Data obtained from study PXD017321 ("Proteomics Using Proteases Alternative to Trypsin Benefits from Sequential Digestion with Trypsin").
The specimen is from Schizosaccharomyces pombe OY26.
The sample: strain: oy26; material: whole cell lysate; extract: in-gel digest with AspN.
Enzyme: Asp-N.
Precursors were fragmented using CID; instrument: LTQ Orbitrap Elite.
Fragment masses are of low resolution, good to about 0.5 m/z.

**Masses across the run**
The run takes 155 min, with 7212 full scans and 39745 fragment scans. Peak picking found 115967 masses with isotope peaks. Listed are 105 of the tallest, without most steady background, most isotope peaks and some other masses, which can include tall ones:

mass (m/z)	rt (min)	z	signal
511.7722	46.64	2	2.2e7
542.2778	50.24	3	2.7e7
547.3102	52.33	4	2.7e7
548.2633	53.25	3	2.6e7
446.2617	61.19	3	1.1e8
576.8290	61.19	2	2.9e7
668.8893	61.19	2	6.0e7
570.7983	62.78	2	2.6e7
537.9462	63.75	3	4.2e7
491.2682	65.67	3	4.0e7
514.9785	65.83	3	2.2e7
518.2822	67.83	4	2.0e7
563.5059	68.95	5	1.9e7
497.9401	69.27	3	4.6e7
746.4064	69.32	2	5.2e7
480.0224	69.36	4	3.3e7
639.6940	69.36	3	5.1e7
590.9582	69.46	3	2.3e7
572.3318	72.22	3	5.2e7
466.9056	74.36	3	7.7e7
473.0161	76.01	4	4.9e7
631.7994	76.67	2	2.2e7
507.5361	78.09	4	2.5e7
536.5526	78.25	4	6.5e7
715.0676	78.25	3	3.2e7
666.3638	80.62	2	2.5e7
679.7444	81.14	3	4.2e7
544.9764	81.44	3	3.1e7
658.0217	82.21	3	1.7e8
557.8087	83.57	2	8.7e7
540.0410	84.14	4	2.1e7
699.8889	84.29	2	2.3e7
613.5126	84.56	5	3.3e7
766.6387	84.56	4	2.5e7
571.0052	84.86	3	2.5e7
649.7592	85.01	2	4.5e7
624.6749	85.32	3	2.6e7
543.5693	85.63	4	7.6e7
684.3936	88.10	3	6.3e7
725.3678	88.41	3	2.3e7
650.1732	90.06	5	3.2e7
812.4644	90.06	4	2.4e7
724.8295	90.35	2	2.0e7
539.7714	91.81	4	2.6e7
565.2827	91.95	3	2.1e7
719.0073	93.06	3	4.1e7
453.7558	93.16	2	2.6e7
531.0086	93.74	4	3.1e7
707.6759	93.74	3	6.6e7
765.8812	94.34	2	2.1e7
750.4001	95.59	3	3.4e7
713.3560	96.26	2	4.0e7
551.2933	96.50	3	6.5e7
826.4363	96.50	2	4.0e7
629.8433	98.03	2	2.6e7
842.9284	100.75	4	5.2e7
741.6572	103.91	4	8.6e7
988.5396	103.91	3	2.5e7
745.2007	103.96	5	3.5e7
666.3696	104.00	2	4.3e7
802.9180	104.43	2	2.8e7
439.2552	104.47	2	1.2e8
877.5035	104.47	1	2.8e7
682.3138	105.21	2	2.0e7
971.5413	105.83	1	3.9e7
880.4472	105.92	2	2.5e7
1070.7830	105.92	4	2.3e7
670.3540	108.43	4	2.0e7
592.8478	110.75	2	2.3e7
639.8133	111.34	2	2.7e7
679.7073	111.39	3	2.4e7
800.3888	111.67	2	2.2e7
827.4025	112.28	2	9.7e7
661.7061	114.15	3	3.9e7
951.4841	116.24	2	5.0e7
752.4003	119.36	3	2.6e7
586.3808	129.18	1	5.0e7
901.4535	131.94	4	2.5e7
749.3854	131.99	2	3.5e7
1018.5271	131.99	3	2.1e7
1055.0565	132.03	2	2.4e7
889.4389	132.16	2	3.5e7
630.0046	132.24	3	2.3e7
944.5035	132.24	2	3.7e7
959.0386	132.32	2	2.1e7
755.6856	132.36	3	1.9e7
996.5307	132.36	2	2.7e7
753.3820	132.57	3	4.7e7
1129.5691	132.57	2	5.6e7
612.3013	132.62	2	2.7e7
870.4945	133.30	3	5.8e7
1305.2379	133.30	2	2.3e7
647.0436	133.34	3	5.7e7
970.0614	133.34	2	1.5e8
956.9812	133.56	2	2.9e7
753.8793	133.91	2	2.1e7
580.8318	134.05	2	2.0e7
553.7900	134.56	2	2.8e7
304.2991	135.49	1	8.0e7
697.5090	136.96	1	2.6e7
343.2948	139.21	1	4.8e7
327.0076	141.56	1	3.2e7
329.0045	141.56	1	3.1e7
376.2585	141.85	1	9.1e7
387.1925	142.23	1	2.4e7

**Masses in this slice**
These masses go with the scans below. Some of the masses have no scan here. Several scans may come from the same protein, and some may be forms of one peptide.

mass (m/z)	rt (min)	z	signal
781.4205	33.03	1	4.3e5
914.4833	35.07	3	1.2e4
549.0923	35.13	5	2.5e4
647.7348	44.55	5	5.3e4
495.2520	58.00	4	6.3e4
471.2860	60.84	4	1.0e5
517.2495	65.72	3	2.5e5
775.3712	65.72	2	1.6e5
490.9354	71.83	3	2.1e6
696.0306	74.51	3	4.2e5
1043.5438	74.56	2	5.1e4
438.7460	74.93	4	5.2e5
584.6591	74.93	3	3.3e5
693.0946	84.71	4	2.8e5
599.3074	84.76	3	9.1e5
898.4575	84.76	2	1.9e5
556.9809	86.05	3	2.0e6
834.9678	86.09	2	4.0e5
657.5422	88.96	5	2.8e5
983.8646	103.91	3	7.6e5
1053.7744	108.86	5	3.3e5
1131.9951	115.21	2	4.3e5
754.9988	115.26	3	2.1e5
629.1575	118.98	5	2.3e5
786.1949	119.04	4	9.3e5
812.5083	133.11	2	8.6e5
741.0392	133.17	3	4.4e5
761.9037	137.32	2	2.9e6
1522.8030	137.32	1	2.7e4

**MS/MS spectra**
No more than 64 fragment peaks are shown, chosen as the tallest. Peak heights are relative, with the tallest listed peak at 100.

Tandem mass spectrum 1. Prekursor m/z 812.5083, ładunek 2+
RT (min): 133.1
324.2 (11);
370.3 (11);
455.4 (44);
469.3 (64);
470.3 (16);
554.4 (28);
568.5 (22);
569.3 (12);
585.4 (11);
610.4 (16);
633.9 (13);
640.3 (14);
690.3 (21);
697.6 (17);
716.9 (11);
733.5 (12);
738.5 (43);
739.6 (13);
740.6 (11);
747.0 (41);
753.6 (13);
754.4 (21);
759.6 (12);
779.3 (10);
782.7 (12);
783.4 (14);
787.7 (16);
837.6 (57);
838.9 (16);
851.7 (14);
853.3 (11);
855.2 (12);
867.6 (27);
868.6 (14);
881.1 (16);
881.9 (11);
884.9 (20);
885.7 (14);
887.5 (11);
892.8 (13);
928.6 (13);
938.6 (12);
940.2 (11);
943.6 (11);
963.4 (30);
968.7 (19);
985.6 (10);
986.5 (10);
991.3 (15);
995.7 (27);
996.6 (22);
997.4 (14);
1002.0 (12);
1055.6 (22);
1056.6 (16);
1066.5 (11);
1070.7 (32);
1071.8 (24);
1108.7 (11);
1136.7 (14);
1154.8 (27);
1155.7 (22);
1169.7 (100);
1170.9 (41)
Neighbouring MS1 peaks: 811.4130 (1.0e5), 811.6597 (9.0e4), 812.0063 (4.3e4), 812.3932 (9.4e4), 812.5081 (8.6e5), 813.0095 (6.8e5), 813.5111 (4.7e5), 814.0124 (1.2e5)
Assignment: DVAIKLFPSVVPLLI
Reliability: 99%
Source protein: Protein kinase domain-containing protein ppk3 (ppk3, O13733)
Interpreted peaks: 455.4 (y4), 554.4 (y5), 640.3 (b6), 740.6 (y7), 747.0 (b14 2+), 837.6 (y8), 1070.7 (b10), 1071.8 (b10 isotope), 1169.7 (b11)

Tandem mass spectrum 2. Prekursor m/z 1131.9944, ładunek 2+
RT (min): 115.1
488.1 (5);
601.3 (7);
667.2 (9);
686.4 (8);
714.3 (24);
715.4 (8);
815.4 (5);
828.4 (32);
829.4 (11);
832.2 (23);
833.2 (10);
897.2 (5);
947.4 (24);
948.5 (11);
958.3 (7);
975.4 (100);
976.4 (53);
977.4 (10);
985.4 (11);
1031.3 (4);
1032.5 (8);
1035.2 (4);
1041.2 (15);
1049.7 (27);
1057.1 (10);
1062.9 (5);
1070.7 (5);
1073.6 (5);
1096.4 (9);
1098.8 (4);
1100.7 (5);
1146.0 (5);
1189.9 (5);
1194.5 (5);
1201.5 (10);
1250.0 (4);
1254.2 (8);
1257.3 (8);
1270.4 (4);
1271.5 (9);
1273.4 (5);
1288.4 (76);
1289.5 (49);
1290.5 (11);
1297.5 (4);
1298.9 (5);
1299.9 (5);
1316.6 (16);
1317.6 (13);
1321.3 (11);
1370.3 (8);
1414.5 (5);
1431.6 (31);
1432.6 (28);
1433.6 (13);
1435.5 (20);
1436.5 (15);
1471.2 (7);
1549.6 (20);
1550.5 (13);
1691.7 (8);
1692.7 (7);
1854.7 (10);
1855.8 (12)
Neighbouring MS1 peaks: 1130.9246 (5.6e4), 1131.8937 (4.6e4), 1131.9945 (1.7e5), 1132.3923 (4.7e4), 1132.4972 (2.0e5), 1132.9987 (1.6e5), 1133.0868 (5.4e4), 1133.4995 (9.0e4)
Assignment: DSERIINFPEDDPYYNEF
Reliability: 99%
Source protein: Uncharacterized protein C12C2.04 (SPBC12C2.04, Q09745)
Interpreted peaks: 488.1 (b4), 601.3 (b5), 686.4 (a6), 714.3 (b6), 715.4 (b6 isotope), 815.4 (y6-NH3), 828.4 (b7), 829.4 (b7 isotope), 832.2 (y6), 833.2 (y6 isotope), 947.4 (y7 or a8), 958.3 (b8-NH3), 975.4 (b8), 976.4 (b8 isotope), 1201.5 (b10), 1270.4 (y10-H2O), 1271.5 (y10-NH3), 1288.4 (y10), 1289.5 (y10 isotope), 1316.6 (b11), 1317.6 (b11 isotope), 1414.5 (b12-NH3), 1431.6 (b12), 1432.6 (b12 isotope), 1435.5 (y11), 1436.5 (y11 isotope), 1549.6 (y12), 1550.5 (y12 isotope), 1691.7 (b14), 1692.7 (b14 isotope), 1854.7 (b15), 1855.8 (b15 isotope)

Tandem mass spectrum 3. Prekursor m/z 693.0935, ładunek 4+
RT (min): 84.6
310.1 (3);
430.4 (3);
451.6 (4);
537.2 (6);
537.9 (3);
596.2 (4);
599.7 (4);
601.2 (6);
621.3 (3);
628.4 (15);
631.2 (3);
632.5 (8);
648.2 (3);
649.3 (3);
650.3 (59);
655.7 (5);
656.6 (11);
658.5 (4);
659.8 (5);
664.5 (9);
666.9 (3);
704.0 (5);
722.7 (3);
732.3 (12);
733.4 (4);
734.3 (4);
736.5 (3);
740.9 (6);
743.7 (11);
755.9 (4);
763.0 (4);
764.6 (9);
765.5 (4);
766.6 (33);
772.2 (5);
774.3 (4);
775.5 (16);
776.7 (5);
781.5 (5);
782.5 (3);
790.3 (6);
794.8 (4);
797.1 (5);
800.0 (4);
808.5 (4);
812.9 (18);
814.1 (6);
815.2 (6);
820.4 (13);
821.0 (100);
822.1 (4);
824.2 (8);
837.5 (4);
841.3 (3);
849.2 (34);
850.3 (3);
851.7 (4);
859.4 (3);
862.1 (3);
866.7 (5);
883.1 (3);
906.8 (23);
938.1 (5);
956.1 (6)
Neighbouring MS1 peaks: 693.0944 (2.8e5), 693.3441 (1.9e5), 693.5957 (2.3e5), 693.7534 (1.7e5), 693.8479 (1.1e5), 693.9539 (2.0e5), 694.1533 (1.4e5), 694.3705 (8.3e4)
Assignment: DGHYVRMVDFYGQPRLYIRSPEA
Reliability: 90%
Source protein: Uncharacterized protein C12C2.04 (SPBC12C2.04, Q09745)
Interpreted peaks: 310.1 (b3), 656.6 (y11-H2O 2+), 766.6 (y19 3+ or y13-H2O 2+), 775.5 (y13 2+), 821.0 (y20 3+), 824.2 (b14-H2O 2+), 849.2 (y14 2+), 859.4 (b7), 906.8 (y15 2+)

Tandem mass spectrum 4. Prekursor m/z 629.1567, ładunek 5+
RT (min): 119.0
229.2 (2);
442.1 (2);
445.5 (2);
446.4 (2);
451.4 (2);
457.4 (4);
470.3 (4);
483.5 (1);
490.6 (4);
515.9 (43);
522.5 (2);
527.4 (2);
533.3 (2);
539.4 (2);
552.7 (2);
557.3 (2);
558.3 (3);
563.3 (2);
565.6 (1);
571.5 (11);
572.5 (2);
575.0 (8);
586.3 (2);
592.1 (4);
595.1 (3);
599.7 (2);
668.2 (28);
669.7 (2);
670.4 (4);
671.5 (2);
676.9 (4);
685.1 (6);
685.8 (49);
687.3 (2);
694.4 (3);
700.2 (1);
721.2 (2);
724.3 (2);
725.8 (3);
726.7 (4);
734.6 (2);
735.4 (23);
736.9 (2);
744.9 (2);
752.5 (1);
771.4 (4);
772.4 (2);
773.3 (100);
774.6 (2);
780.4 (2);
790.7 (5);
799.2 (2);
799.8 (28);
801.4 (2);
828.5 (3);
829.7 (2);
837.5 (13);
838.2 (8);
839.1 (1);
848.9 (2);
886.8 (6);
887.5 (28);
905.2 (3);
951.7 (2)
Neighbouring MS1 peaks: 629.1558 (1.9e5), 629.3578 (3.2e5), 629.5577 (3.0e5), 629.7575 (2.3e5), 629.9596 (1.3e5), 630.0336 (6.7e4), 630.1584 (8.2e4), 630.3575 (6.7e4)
Assignment: DKLLSLTKAGNVEVEPIWATIFAKALEGK
Reliability: 99%
Source protein: Large ribosomal subunit protein P1C (rpp103, Q9UU78)
Interpreted peaks: 470.3 (b4), 515.9 (y14 3+), 571.5 (b11 2+), 575.0 (y11 2+), 668.2 (y12 2+ or y18 3+), 670.4 (b6), 671.5 (b6 isotope), 685.8 (b13 2+), 735.4 (b14 2+), 771.4 (b7), 772.4 (b7 isotope), 773.3 (y14 2+), 799.8 (b15 2+), 837.5 (y15 2+)

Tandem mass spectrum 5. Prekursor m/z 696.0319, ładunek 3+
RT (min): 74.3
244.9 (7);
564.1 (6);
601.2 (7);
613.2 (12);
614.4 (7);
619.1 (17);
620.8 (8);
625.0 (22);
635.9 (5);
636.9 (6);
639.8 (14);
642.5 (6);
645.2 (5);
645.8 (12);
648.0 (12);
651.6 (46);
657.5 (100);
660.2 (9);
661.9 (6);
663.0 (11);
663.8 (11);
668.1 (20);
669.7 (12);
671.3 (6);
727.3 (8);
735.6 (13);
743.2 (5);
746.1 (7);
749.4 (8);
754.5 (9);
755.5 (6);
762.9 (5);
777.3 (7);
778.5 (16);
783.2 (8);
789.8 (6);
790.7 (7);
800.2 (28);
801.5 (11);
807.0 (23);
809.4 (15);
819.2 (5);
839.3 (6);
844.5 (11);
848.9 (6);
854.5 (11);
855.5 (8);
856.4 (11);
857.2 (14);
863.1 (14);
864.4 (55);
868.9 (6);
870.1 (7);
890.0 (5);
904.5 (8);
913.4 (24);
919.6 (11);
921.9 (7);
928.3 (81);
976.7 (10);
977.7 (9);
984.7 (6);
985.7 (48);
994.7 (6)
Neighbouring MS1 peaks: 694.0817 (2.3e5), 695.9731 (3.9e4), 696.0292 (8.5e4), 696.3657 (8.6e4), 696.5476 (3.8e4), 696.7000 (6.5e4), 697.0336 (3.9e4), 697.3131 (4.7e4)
Assignment: DEINERLKKLTEEQQNV
Reliability: 99%
Source protein: Switch-activating protein 1 (sap1, P40847)
Interpreted peaks: 244.9 (b2), 564.1 (b9 2+), 601.2 (b5), 619.1 (b15 3+), 735.6 (b12 2+), 800.2 (b13 2+), 864.4 (b14 2+), 928.3 (b15 2+)

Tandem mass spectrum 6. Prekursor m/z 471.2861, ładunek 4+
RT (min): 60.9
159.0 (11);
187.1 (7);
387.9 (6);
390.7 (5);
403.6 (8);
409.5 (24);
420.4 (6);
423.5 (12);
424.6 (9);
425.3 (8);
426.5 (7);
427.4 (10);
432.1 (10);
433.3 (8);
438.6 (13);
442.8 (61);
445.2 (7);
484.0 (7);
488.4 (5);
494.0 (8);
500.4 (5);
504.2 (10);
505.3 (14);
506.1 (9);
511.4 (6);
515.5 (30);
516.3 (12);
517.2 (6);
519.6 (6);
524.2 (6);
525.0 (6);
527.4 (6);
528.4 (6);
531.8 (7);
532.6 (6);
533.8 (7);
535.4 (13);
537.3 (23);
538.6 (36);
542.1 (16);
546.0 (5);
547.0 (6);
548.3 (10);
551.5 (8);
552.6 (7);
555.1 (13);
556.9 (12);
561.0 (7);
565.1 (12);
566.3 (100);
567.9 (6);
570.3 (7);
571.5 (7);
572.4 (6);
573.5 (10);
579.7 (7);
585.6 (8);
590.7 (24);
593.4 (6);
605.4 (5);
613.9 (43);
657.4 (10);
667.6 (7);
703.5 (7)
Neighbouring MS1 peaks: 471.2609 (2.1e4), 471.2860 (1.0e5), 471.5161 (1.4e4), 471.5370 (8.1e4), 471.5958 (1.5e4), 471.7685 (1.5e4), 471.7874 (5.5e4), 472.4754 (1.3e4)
Assignment: DASVRKPVLAAALSRSLK
Reliability: 99%
Source protein: Protein kinase domain-containing protein ppk3 (ppk3, O13733)
Interpreted peaks: 159.0 (a2), 187.1 (b2), 409.5 (y12 3+), 423.5 (y8 2+), 427.4 (b8 2+), 504.2 (y14 3+), 515.5 (y10 2+), 537.3 (y15 3+), 555.1 (b11 2+), 565.1 (y11 2+), 566.3 (y16 3+), 613.9 (y12 2+), 657.4 (b6), 703.5 (y6)

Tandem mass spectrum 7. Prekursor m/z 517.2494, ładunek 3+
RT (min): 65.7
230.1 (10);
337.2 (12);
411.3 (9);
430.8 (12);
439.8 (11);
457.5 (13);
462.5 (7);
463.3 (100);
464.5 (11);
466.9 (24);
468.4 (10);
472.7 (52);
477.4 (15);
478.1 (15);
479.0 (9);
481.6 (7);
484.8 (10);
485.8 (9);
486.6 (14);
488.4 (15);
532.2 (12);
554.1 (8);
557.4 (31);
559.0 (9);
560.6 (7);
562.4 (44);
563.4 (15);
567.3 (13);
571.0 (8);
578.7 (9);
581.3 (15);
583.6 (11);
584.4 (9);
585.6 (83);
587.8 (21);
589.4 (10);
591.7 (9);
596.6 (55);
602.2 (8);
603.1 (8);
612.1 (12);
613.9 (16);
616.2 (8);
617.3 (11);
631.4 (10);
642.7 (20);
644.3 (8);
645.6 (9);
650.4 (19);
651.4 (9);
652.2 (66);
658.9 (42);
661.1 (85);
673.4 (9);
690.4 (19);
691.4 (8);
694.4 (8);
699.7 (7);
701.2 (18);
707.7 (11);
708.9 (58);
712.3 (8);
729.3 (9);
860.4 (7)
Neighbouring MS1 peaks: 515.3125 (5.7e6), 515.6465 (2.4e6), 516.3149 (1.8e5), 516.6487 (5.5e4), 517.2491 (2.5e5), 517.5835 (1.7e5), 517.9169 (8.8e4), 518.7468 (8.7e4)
Assignment: DNEEKLMQVNAKM
Reliability: 99%
Source protein: Switch-activating protein 1 (sap1, P40847)
Interpreted peaks: 230.1 (b2), 411.3 (y7 2+), 430.8 (b7 2+), 463.3 (y4), 488.4 (b4), 532.2 (y9 2+), 562.4 (y5), 563.4 (y5 isotope), 596.6 (y10 2+), 616.2 (b5), 661.1 (y11 2+), 690.4 (y6), 691.4 (y6 isotope), 701.2 (b12 2+), 712.3 (b6-NH3), 729.3 (b6), 860.4 (b7)

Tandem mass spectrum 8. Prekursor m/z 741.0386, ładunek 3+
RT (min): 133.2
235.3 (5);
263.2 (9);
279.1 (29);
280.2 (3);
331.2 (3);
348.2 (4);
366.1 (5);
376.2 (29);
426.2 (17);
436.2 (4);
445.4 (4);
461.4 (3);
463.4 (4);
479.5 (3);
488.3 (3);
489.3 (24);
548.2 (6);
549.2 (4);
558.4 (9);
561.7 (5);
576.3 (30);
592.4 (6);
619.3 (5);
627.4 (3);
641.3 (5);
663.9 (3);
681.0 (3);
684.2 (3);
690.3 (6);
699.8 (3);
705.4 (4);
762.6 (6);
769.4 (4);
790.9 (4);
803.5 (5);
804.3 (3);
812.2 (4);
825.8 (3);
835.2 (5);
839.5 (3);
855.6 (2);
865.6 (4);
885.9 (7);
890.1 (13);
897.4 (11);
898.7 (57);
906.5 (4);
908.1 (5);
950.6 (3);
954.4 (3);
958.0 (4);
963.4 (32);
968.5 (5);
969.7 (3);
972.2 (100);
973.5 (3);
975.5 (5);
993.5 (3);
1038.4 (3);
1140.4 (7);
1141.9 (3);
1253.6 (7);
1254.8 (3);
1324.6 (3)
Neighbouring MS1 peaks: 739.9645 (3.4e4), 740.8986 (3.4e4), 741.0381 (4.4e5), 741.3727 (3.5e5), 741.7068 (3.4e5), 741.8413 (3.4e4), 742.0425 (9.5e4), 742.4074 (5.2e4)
Assignment: (+42.01)-MDFIKSAASFIAKAGSQFPY
Reliability: 99%
Source protein: Protein kinase domain-containing protein ppk3 (ppk3, O13733)
Interpreted peaks: 279.1 (y2), 376.2 (y7-H2O 2+), 426.2 (y3), 436.2 (b3), 558.4 (y16 3+), 627.4 (b11 2+), 641.3 (y5), 762.6 (b14 2+), 769.4 (y7), 790.9 (b15 2+), 890.1 (b17-NH3 2+), 897.4 (y8), 898.7 (b17 2+), 906.5 (b8), 963.4 (b18-H2O 2+ or b18-NH3 2+), 968.5 (y9), 969.7 (y9 isotope), 972.2 (b18 2+), 975.5 (b9-H2O), 993.5 (b9), 1140.4 (b10), 1253.6 (b11), 1254.8 (b11 isotope), 1324.6 (b12)

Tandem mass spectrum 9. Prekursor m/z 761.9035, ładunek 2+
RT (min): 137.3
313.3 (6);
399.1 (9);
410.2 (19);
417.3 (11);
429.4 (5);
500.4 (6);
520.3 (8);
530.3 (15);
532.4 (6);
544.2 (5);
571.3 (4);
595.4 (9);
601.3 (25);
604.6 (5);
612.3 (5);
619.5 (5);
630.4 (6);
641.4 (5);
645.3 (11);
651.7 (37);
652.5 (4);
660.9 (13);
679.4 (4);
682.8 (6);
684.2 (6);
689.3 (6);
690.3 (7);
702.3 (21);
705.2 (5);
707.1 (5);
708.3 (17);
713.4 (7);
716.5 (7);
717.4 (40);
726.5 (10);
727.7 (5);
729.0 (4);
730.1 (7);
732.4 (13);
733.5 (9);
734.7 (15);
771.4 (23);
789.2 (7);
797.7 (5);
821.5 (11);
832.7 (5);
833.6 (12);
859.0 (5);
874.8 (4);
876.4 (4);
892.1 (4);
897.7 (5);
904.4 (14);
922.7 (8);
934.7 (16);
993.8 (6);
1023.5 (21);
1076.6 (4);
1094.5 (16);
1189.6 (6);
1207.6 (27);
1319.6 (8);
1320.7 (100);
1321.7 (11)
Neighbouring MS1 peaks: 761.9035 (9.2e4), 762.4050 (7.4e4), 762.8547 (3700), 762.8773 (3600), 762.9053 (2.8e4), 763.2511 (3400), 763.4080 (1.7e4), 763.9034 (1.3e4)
Assignment: (+42.01)-SASELATSYAALILA
Reliability: 99%
Source protein: Large ribosomal subunit protein P1C (rpp103, Q9UU78)
Interpreted peaks: 399.1 (b4-H2O), 417.3 (b4), 429.4 (y4), 500.4 (y5), 530.3 (b5), 571.3 (y6), 601.3 (b6), 684.2 (b7-H2O), 702.3 (b7), 716.5 (y7-H2O), 771.4 (b8-H2O), 789.2 (b8), 821.5 (y8), 904.4 (y9-H2O), 922.7 (y9), 1023.5 (b10), 1076.6 (b11-H2O), 1094.5 (b11), 1189.6 (b12-H2O), 1207.6 (b12), 1320.7 (b13), 1321.7 (b13 isotope)

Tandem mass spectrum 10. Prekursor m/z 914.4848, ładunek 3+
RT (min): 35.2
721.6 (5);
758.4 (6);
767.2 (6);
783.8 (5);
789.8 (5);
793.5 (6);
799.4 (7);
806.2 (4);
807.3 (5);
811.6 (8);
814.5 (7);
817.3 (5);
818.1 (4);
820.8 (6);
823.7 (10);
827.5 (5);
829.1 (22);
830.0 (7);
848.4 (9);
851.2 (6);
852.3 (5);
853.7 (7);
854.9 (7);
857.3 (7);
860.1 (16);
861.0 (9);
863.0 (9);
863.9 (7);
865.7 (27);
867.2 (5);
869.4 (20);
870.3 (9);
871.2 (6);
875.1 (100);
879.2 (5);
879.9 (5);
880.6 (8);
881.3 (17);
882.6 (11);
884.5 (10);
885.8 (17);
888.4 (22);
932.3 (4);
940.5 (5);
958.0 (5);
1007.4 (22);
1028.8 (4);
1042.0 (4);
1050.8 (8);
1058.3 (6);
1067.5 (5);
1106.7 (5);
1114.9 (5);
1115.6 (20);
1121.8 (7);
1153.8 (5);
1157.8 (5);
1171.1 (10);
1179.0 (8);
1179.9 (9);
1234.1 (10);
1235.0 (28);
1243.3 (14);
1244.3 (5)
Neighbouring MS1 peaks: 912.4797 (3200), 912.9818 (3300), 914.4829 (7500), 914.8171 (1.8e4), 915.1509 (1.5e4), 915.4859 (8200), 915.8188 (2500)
Assignment: (+42.01)-SENKKFRPKKVGNTEQVSEKQHT
Reliability: 99%
Source protein: RNA polymerase II degradation factor 1 (def1, O43024)
Interpreted peaks: 829.1 (b14 2+), 875.1 (b22 3+), 884.5 (b15-H2O 2+), 1007.4 (b17 2+), 1157.8 (b9), 1243.3 (b21 2+)

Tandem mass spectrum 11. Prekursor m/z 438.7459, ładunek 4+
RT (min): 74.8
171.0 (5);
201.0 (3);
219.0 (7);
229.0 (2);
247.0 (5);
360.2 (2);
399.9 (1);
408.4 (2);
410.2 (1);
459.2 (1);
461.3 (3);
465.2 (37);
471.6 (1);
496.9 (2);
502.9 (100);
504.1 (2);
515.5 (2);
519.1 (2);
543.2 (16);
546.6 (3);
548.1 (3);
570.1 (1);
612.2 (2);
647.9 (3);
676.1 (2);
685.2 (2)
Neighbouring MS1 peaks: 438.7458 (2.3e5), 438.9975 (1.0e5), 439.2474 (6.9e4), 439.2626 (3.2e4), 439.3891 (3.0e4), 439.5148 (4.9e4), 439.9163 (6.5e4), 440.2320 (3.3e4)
Assignment: DMLVAKVNFLSKHLH
Reliability: 90%
Source protein: Switch-activating protein 1 (sap1, P40847)
Interpreted peaks: 219.0 (a2), 229.0 (b2-H2O), 247.0 (b2), 465.2 (y12 3+), 502.9 (y13 3+), 546.6 (y14 3+), 548.1 (y9 2+)

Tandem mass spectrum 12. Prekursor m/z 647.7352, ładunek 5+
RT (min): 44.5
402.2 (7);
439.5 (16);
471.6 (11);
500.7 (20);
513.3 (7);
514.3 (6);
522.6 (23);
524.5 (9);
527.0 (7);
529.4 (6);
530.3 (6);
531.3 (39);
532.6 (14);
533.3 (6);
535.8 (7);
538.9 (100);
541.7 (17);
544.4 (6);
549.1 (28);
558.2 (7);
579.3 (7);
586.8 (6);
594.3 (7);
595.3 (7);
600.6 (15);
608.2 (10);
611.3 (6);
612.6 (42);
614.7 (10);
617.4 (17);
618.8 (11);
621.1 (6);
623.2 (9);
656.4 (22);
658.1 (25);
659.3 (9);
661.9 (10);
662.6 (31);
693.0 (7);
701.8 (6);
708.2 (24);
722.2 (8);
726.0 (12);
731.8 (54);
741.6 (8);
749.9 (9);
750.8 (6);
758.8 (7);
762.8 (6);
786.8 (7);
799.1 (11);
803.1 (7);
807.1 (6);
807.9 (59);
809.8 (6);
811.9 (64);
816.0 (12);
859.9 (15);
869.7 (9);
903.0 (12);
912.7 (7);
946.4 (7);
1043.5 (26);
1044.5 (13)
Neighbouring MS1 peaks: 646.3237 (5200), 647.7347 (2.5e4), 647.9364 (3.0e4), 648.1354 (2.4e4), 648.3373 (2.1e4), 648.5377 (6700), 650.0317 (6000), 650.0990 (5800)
Assignment: DTSRGVRKSKAGAPSDPSSVHAPSSLEKPAGTG
Reliability: 90%
Source protein: RNA polymerase II degradation factor 1 (def1, O43024)
Interpreted peaks: 402.2 (y5), 538.9 (b16 3+), 658.1 (b13 2+), 731.8 (b22 3+), 749.9 (b15 2+), 807.9 (b16 2+), 811.9 (y17 2+), 912.7 (y19 2+), 946.4 (y10), 1043.5 (y11), 1044.5 (y11 isotope)

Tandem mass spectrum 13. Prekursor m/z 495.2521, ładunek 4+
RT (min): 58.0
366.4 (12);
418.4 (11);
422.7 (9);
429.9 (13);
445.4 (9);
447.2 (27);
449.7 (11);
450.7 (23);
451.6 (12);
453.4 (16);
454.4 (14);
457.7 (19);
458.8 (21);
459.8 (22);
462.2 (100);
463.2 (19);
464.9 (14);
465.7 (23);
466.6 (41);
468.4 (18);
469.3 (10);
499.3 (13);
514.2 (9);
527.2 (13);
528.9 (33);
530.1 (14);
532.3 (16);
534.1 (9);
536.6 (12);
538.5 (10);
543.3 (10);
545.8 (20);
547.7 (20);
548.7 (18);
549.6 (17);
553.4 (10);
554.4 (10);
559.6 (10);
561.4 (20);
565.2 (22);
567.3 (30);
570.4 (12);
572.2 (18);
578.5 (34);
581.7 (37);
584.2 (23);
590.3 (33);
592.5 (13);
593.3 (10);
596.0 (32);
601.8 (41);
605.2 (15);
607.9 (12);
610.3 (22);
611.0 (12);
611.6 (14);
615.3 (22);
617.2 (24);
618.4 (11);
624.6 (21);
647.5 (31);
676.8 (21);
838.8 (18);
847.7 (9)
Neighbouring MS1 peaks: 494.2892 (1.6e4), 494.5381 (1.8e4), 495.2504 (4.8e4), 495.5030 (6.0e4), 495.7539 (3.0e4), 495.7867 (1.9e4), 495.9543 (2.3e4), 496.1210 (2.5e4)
Assignment: DLRNPYQRLHTLEGHE
Reliability: 70%
Next best: other 30%
Source protein: Histone acetyltransferase type B subunit 2 (mis16, O94244), if the peptide is right
Interpreted peaks: 468.4 (y8 2+), 499.3 (b4), 584.2 (y5 or y14 3+), 610.3 (y10 2+), 647.5 (b10 2+), 847.7 (b14 2+)

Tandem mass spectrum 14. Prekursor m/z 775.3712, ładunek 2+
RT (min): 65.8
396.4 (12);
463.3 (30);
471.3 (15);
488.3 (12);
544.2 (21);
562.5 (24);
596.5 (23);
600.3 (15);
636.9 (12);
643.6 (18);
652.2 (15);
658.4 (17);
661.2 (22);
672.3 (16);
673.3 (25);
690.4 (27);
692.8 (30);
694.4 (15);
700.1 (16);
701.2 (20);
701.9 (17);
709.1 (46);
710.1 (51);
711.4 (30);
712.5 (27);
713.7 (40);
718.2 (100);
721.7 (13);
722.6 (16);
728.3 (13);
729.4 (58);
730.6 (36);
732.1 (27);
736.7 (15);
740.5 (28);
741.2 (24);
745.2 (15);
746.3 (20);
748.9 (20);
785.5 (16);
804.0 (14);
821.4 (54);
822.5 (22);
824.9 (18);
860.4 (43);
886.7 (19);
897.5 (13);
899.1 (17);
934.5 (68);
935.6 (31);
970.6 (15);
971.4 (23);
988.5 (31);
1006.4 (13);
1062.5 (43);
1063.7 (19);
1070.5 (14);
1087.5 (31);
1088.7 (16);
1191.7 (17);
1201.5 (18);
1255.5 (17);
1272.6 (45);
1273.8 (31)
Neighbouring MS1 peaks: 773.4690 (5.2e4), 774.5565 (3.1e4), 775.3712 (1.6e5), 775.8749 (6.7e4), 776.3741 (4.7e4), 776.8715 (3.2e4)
Same neutral mass as scan 7, in a different charge state and at about the same time. Shared peaks include that scan's b4, b6, b7, y4, y5, y6 and y10 2+.
Assignment: DNEEKLMQVNAKM
Reliability: 99%
Source protein: Switch-activating protein 1 (sap1, P40847)
Interpreted peaks: 463.3 (y4), 488.3 (b4), 562.5 (y5), 596.5 (y10 2+), 673.3 (y6-NH3), 690.4 (y6), 711.4 (b6-H2O), 718.2 (y12 2+), 729.4 (b6), 821.4 (y7), 822.5 (y7 isotope), 860.4 (b7), 934.5 (y8), 935.6 (y8 isotope), 971.4 (b8-NH3), 988.5 (b8), 1062.5 (y9), 1063.7 (y9 isotope), 1070.5 (b9-NH3), 1087.5 (b9), 1088.7 (b9 isotope), 1191.7 (y10), 1201.5 (b10), 1255.5 (b11-NH3), 1272.6 (b11), 1273.8 (b11 isotope)

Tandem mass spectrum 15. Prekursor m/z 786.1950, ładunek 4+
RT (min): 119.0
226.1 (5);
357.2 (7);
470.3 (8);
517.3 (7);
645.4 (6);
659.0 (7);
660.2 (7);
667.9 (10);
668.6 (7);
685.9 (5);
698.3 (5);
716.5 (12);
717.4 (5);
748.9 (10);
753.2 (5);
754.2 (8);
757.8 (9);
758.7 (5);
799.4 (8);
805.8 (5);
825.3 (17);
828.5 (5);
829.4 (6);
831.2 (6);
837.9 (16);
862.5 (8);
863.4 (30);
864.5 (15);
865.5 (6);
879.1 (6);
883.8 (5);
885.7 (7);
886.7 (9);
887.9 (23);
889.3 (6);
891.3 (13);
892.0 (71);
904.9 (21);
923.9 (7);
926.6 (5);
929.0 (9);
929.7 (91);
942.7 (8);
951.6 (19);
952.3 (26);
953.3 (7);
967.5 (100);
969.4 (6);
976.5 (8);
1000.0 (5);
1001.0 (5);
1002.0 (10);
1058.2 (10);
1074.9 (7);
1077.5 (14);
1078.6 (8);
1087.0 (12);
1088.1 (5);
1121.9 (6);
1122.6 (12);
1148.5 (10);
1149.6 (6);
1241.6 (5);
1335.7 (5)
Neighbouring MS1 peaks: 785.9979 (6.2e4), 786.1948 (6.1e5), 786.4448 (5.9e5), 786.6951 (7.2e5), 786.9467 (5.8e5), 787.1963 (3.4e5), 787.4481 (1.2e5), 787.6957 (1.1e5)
Same neutral mass as scan 4, in a different charge state and at about the same time. The peaks in common include scan 4's b4, b15 2+ and y15 2+.
Assignment: DKLLSLTKAGNVEVEPIWATIFAKALEGK
Reliability: 99%
Source protein: Large ribosomal subunit protein P1C (rpp103, Q9UU78)
Interpreted peaks: 226.1 (b2-H2O), 357.2 (b3), 470.3 (b4), 517.3 (y5), 645.4 (y6), 667.9 (y12 2+ or y18 3+), 698.3 (y7-H2O), 716.5 (y7), 717.4 (y7 isotope), 799.4 (b15 2+), 828.5 (y15-H2O 2+), 837.9 (y15 2+), 863.4 (y8), 864.5 (y8 isotope), 886.7 (y16 2+), 904.9 (b17 2+), 951.6 (y17 2+), 976.5 (y9), 1001.0 (y18 2+), 1058.2 (y19 2+), 1077.5 (y10), 1078.6 (y10 isotope), 1087.0 (y20 2+), 1148.5 (y11), 1149.6 (y11 isotope)

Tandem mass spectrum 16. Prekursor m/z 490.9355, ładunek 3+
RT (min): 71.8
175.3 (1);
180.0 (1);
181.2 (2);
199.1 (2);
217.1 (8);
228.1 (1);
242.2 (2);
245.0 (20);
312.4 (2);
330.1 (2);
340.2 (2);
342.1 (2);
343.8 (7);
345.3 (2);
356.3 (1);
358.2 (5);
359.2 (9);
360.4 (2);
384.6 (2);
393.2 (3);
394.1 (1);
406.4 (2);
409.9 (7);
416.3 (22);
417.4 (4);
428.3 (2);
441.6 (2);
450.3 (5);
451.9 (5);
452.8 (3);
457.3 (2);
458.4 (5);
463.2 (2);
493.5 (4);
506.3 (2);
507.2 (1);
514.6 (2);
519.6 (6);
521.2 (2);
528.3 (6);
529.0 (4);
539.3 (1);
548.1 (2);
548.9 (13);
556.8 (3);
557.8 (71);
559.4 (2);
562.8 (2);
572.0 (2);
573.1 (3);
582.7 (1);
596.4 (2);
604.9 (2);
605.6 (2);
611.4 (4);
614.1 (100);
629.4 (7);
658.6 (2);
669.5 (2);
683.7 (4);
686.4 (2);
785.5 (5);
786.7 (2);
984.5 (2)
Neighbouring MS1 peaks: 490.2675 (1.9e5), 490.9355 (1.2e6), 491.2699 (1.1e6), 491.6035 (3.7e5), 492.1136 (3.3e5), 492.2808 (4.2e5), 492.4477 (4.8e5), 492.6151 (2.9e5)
Assignment: unassigned

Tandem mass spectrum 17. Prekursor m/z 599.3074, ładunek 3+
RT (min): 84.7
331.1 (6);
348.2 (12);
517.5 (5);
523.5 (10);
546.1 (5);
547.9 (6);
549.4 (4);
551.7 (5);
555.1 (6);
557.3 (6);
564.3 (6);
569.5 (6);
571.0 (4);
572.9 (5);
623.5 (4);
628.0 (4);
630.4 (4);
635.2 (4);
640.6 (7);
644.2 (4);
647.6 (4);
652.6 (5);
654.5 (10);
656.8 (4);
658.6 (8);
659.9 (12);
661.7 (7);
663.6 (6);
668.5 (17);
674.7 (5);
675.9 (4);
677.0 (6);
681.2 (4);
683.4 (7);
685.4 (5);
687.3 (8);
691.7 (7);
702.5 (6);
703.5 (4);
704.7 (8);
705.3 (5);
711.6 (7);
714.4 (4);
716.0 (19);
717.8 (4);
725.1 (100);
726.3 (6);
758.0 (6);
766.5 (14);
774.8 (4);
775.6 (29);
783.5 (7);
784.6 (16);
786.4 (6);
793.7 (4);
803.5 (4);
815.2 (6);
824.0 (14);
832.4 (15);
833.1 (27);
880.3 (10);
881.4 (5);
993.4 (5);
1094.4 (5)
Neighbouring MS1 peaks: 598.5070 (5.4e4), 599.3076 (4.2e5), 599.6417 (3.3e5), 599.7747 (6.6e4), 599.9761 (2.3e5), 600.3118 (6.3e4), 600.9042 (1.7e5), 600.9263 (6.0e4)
Assignment: DDGAKTYELTKIITNN
Reliability: 99%
Source protein: Uncharacterized protein C12C2.04 (SPBC12C2.04, Q09745)
Interpreted peaks: 348.2 (y3), 523.5 (y9 2+), 547.9 (b10 2+), 668.5 (b12 2+), 702.5 (y6), 716.0 (b13-H2O 2+), 725.1 (b13 2+), 766.5 (b14-H2O 2+), 775.6 (b14 2+), 783.5 (y14 2+), 803.5 (y7), 880.3 (b8), 881.4 (b8 isotope), 993.4 (b9), 1094.4 (b10)

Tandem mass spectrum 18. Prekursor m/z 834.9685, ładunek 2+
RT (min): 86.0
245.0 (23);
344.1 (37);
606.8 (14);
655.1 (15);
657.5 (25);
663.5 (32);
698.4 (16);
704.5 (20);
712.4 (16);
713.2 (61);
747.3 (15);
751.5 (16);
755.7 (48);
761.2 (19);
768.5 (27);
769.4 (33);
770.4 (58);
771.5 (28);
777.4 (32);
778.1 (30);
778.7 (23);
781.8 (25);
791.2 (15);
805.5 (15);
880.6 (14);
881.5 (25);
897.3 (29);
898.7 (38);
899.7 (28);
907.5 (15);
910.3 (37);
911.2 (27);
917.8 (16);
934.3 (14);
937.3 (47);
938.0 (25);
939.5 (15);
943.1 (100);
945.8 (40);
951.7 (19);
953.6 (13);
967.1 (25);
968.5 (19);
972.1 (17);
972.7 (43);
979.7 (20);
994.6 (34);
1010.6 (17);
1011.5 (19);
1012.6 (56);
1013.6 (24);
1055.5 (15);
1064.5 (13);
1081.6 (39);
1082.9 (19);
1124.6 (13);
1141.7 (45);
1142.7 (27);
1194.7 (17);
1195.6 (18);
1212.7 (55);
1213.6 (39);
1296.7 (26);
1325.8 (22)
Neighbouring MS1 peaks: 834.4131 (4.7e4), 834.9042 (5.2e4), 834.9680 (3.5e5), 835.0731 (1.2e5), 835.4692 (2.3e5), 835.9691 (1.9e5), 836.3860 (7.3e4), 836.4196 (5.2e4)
Assignment: DEVLAENKRLQQLL
Reliability: 99%
Source protein: Switch-activating protein 1 (sap1, P40847)
Interpreted peaks: 245.0 (b2 or y2), 344.1 (b3), 606.8 (y10 2+), 657.5 (b6), 663.5 (y11 2+), 713.2 (y12 2+ or b12 2+), 769.4 (b13 2+), 770.4 (y6), 777.4 (y13 2+), 881.5 (b8-H2O or y7-NH3), 898.7 (y7), 899.7 (y7 isotope), 1012.6 (y8), 1013.6 (y8 isotope), 1055.5 (b9), 1124.6 (y9-NH3), 1141.7 (y9), 1142.7 (y9 isotope), 1194.7 (y10-H2O), 1195.6 (y10-NH3), 1212.7 (y10), 1213.6 (y10 isotope), 1296.7 (b11), 1325.8 (y11)

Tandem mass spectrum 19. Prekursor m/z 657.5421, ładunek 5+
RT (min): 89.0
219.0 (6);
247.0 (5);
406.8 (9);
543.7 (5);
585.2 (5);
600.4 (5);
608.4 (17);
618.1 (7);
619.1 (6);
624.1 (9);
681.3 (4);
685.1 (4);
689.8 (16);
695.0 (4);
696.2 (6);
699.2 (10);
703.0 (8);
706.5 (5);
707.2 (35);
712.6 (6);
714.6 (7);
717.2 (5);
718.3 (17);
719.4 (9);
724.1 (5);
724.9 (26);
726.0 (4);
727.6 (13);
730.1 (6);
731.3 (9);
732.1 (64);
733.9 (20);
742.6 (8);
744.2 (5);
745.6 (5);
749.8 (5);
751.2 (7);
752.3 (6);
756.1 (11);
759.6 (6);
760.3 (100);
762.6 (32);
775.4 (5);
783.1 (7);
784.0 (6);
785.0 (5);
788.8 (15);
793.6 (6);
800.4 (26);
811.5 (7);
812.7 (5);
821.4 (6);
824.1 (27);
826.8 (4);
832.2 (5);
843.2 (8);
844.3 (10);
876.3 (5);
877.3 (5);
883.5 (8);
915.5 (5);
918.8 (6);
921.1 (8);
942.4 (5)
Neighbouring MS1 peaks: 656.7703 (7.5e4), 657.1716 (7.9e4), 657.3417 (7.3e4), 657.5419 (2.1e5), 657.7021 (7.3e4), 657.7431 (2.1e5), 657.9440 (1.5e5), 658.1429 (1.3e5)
Assignment: DMLVAKVNFLSKHLHDNEEKLMQVNAKM selected as M+1
Reliability: 85%
Next best: other 15%
Source protein: Switch-activating protein 1 (sap1, P40847)
Interpreted peaks: 219.0 (a2), 247.0 (b2), 718.3 (y18 3+ or y12 2+), 756.1 (y19 3+), 821.4 (y7), 844.3 (y14 2+)

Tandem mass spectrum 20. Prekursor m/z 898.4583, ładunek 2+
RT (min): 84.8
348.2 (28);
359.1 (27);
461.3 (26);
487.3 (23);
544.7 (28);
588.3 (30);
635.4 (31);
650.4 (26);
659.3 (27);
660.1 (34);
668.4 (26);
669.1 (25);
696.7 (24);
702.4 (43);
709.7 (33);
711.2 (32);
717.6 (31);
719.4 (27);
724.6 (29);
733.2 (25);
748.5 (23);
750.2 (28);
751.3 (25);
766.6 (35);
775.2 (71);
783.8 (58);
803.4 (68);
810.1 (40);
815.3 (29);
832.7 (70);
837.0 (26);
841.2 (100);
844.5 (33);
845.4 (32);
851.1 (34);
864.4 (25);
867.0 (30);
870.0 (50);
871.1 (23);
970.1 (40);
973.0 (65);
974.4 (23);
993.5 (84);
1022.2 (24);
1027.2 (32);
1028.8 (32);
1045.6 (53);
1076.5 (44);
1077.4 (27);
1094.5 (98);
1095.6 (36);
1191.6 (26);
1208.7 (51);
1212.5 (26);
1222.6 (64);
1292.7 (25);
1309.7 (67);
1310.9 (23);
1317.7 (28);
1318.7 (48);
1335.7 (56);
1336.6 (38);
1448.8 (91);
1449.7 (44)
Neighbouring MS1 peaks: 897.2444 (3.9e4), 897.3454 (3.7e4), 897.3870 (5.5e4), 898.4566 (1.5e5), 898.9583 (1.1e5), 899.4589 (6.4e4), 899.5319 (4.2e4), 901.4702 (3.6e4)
Same neutral mass as scan 17, in a different charge state and at about the same time. The peaks in common include that scan's b9, b10, b12 2+, y3, y6 and y7.
Assignment: DDGAKTYELTKIITNN
Reliability: 99%
Source protein: Uncharacterized protein C12C2.04 (SPBC12C2.04, Q09745)
Interpreted peaks: 348.2 (y3), 359.1 (b4), 461.3 (y4), 487.3 (b5), 588.3 (b6), 668.4 (b12 2+), 702.4 (y6), 719.4 (y12 2+), 733.2 (b7-H2O), 751.3 (b7), 803.4 (y7), 841.2 (y15 2+), 993.5 (b9), 1045.6 (y9), 1076.5 (b10-H2O), 1077.4 (b10-H2O isotope), 1094.5 (b10), 1095.6 (b10 isotope), 1191.6 (y10-NH3), 1208.7 (y10), 1222.6 (b11), 1292.7 (y11-NH3), 1309.7 (y11), 1317.7 (b12-H2O), 1335.7 (b12), 1336.6 (b12 isotope), 1448.8 (b13), 1449.7 (b13 isotope)

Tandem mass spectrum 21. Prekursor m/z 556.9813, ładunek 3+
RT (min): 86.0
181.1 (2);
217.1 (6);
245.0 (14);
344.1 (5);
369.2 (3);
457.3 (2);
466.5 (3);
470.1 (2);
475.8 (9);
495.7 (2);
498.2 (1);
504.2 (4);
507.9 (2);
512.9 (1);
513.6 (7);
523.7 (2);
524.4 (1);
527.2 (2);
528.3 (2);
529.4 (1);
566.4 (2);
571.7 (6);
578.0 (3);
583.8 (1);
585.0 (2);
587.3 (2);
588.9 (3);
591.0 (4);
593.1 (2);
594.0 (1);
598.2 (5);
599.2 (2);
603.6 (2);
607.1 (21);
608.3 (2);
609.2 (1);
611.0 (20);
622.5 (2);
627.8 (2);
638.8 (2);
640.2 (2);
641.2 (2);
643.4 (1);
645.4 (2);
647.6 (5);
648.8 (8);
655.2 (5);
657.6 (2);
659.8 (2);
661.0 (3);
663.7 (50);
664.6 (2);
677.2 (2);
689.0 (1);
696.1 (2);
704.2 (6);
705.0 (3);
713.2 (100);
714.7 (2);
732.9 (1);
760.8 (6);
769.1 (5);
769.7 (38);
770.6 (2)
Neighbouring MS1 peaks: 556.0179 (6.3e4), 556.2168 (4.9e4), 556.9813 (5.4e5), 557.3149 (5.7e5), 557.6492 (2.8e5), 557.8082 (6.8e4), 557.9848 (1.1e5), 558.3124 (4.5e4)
Same neutral mass as scan 18, in a different charge state and at about the same time. Recurring here: that scan's b3, b13 2+, y10 2+ and y11 2+.
Assignment: DEVLAENKRLQQLL
Reliability: 99%
Source protein: Switch-activating protein 1 (sap1, P40847)
Interpreted peaks: 217.1 (a2), 245.0 (b2 or y2), 344.1 (b3), 475.8 (y12 3+ or b12 3+), 607.1 (y10 2+), 648.8 (b11 2+), 663.7 (y11 2+), 713.2 (y12 2+ or b12 2+), 769.7 (b13 2+)

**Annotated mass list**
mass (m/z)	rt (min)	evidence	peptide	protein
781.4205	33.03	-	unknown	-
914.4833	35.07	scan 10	(+42.01)-SENKKFRPKKVGNTEQVSEKQHT	def1
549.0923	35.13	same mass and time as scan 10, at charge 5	(+42.01)-SENKKFRPKKVGNTEQVSEKQHT	def1
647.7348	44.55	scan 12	DTSRGVRKSKAGAPSDPSSVHAPSSLEKPAGTG	def1
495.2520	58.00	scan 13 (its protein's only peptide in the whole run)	DLRNPYQRLHTLEGHE (uncertain)	mis16, if the peptide is right (rests on one peptide)
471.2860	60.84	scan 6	DASVRKPVLAAALSRSLK	ppk3
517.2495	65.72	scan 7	DNEEKLMQVNAKM	sap1
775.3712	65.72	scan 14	DNEEKLMQVNAKM	sap1
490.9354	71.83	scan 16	unknown	-
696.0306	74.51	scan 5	DEINERLKKLTEEQQNV	sap1
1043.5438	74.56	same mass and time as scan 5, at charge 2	DEINERLKKLTEEQQNV	sap1
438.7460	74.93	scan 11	DMLVAKVNFLSKHLH	sap1
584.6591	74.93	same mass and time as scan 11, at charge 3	DMLVAKVNFLSKHLH	sap1
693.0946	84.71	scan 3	DGHYVRMVDFYGQPRLYIRSPEA	SPBC12C2.04
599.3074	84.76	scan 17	DDGAKTYELTKIITNN	SPBC12C2.04
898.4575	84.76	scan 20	DDGAKTYELTKIITNN	SPBC12C2.04
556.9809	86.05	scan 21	DEVLAENKRLQQLL	sap1
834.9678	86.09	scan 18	DEVLAENKRLQQLL	sap1
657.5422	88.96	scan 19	DMLVAKVNFLSKHLHDNEEKLMQVNAKM selected as M+1	sap1
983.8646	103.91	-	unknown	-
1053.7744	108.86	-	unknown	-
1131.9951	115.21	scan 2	DSERIINFPEDDPYYNEF	SPBC12C2.04
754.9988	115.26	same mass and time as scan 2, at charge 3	DSERIINFPEDDPYYNEF	SPBC12C2.04
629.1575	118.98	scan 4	DKLLSLTKAGNVEVEPIWATIFAKALEGK	rpp103
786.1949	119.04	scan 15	DKLLSLTKAGNVEVEPIWATIFAKALEGK	rpp103
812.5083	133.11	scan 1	DVAIKLFPSVVPLLI	ppk3
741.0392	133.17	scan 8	(+42.01)-MDFIKSAASFIAKAGSQFPY	ppk3
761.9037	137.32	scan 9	(+42.01)-SASELATSYAALILA	rpp103
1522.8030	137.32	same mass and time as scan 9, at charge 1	(+42.01)-SASELATSYAALILA	rpp103

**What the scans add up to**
- Scans 1, 6 and 8: 3 peptides of Protein kinase domain-containing protein ppk3 (ppk3, O13733). These scans cover residues 1-20, 451-468 and 493-507 of its 637 residues.
- Scans 2, 3, 17 and 20: 3 peptides of Uncharacterized protein C12C2.04 (SPBC12C2.04, Q09745). These scans cover residues 308-348 and 369-384 of its 384 residues.
- Scans 4, 9 and 15: 2 peptides of Large ribosomal subunit protein P1C (rpp103, Q9UU78). These scans cover residues 2-16 and 25-53 of its 109 residues.
- Scans 5, 7, 11, 14, 18, 19 and 21: 5 peptides of Switch-activating protein 1 (sap1, P40847). These scans cover residues 144-202 of its 254 residues.
- Scans 10 and 12: 2 peptides of RNA polymerase II degradation factor 1 (def1, O43024). These scans cover residues 2-24 and 167-199 of its 963 residues.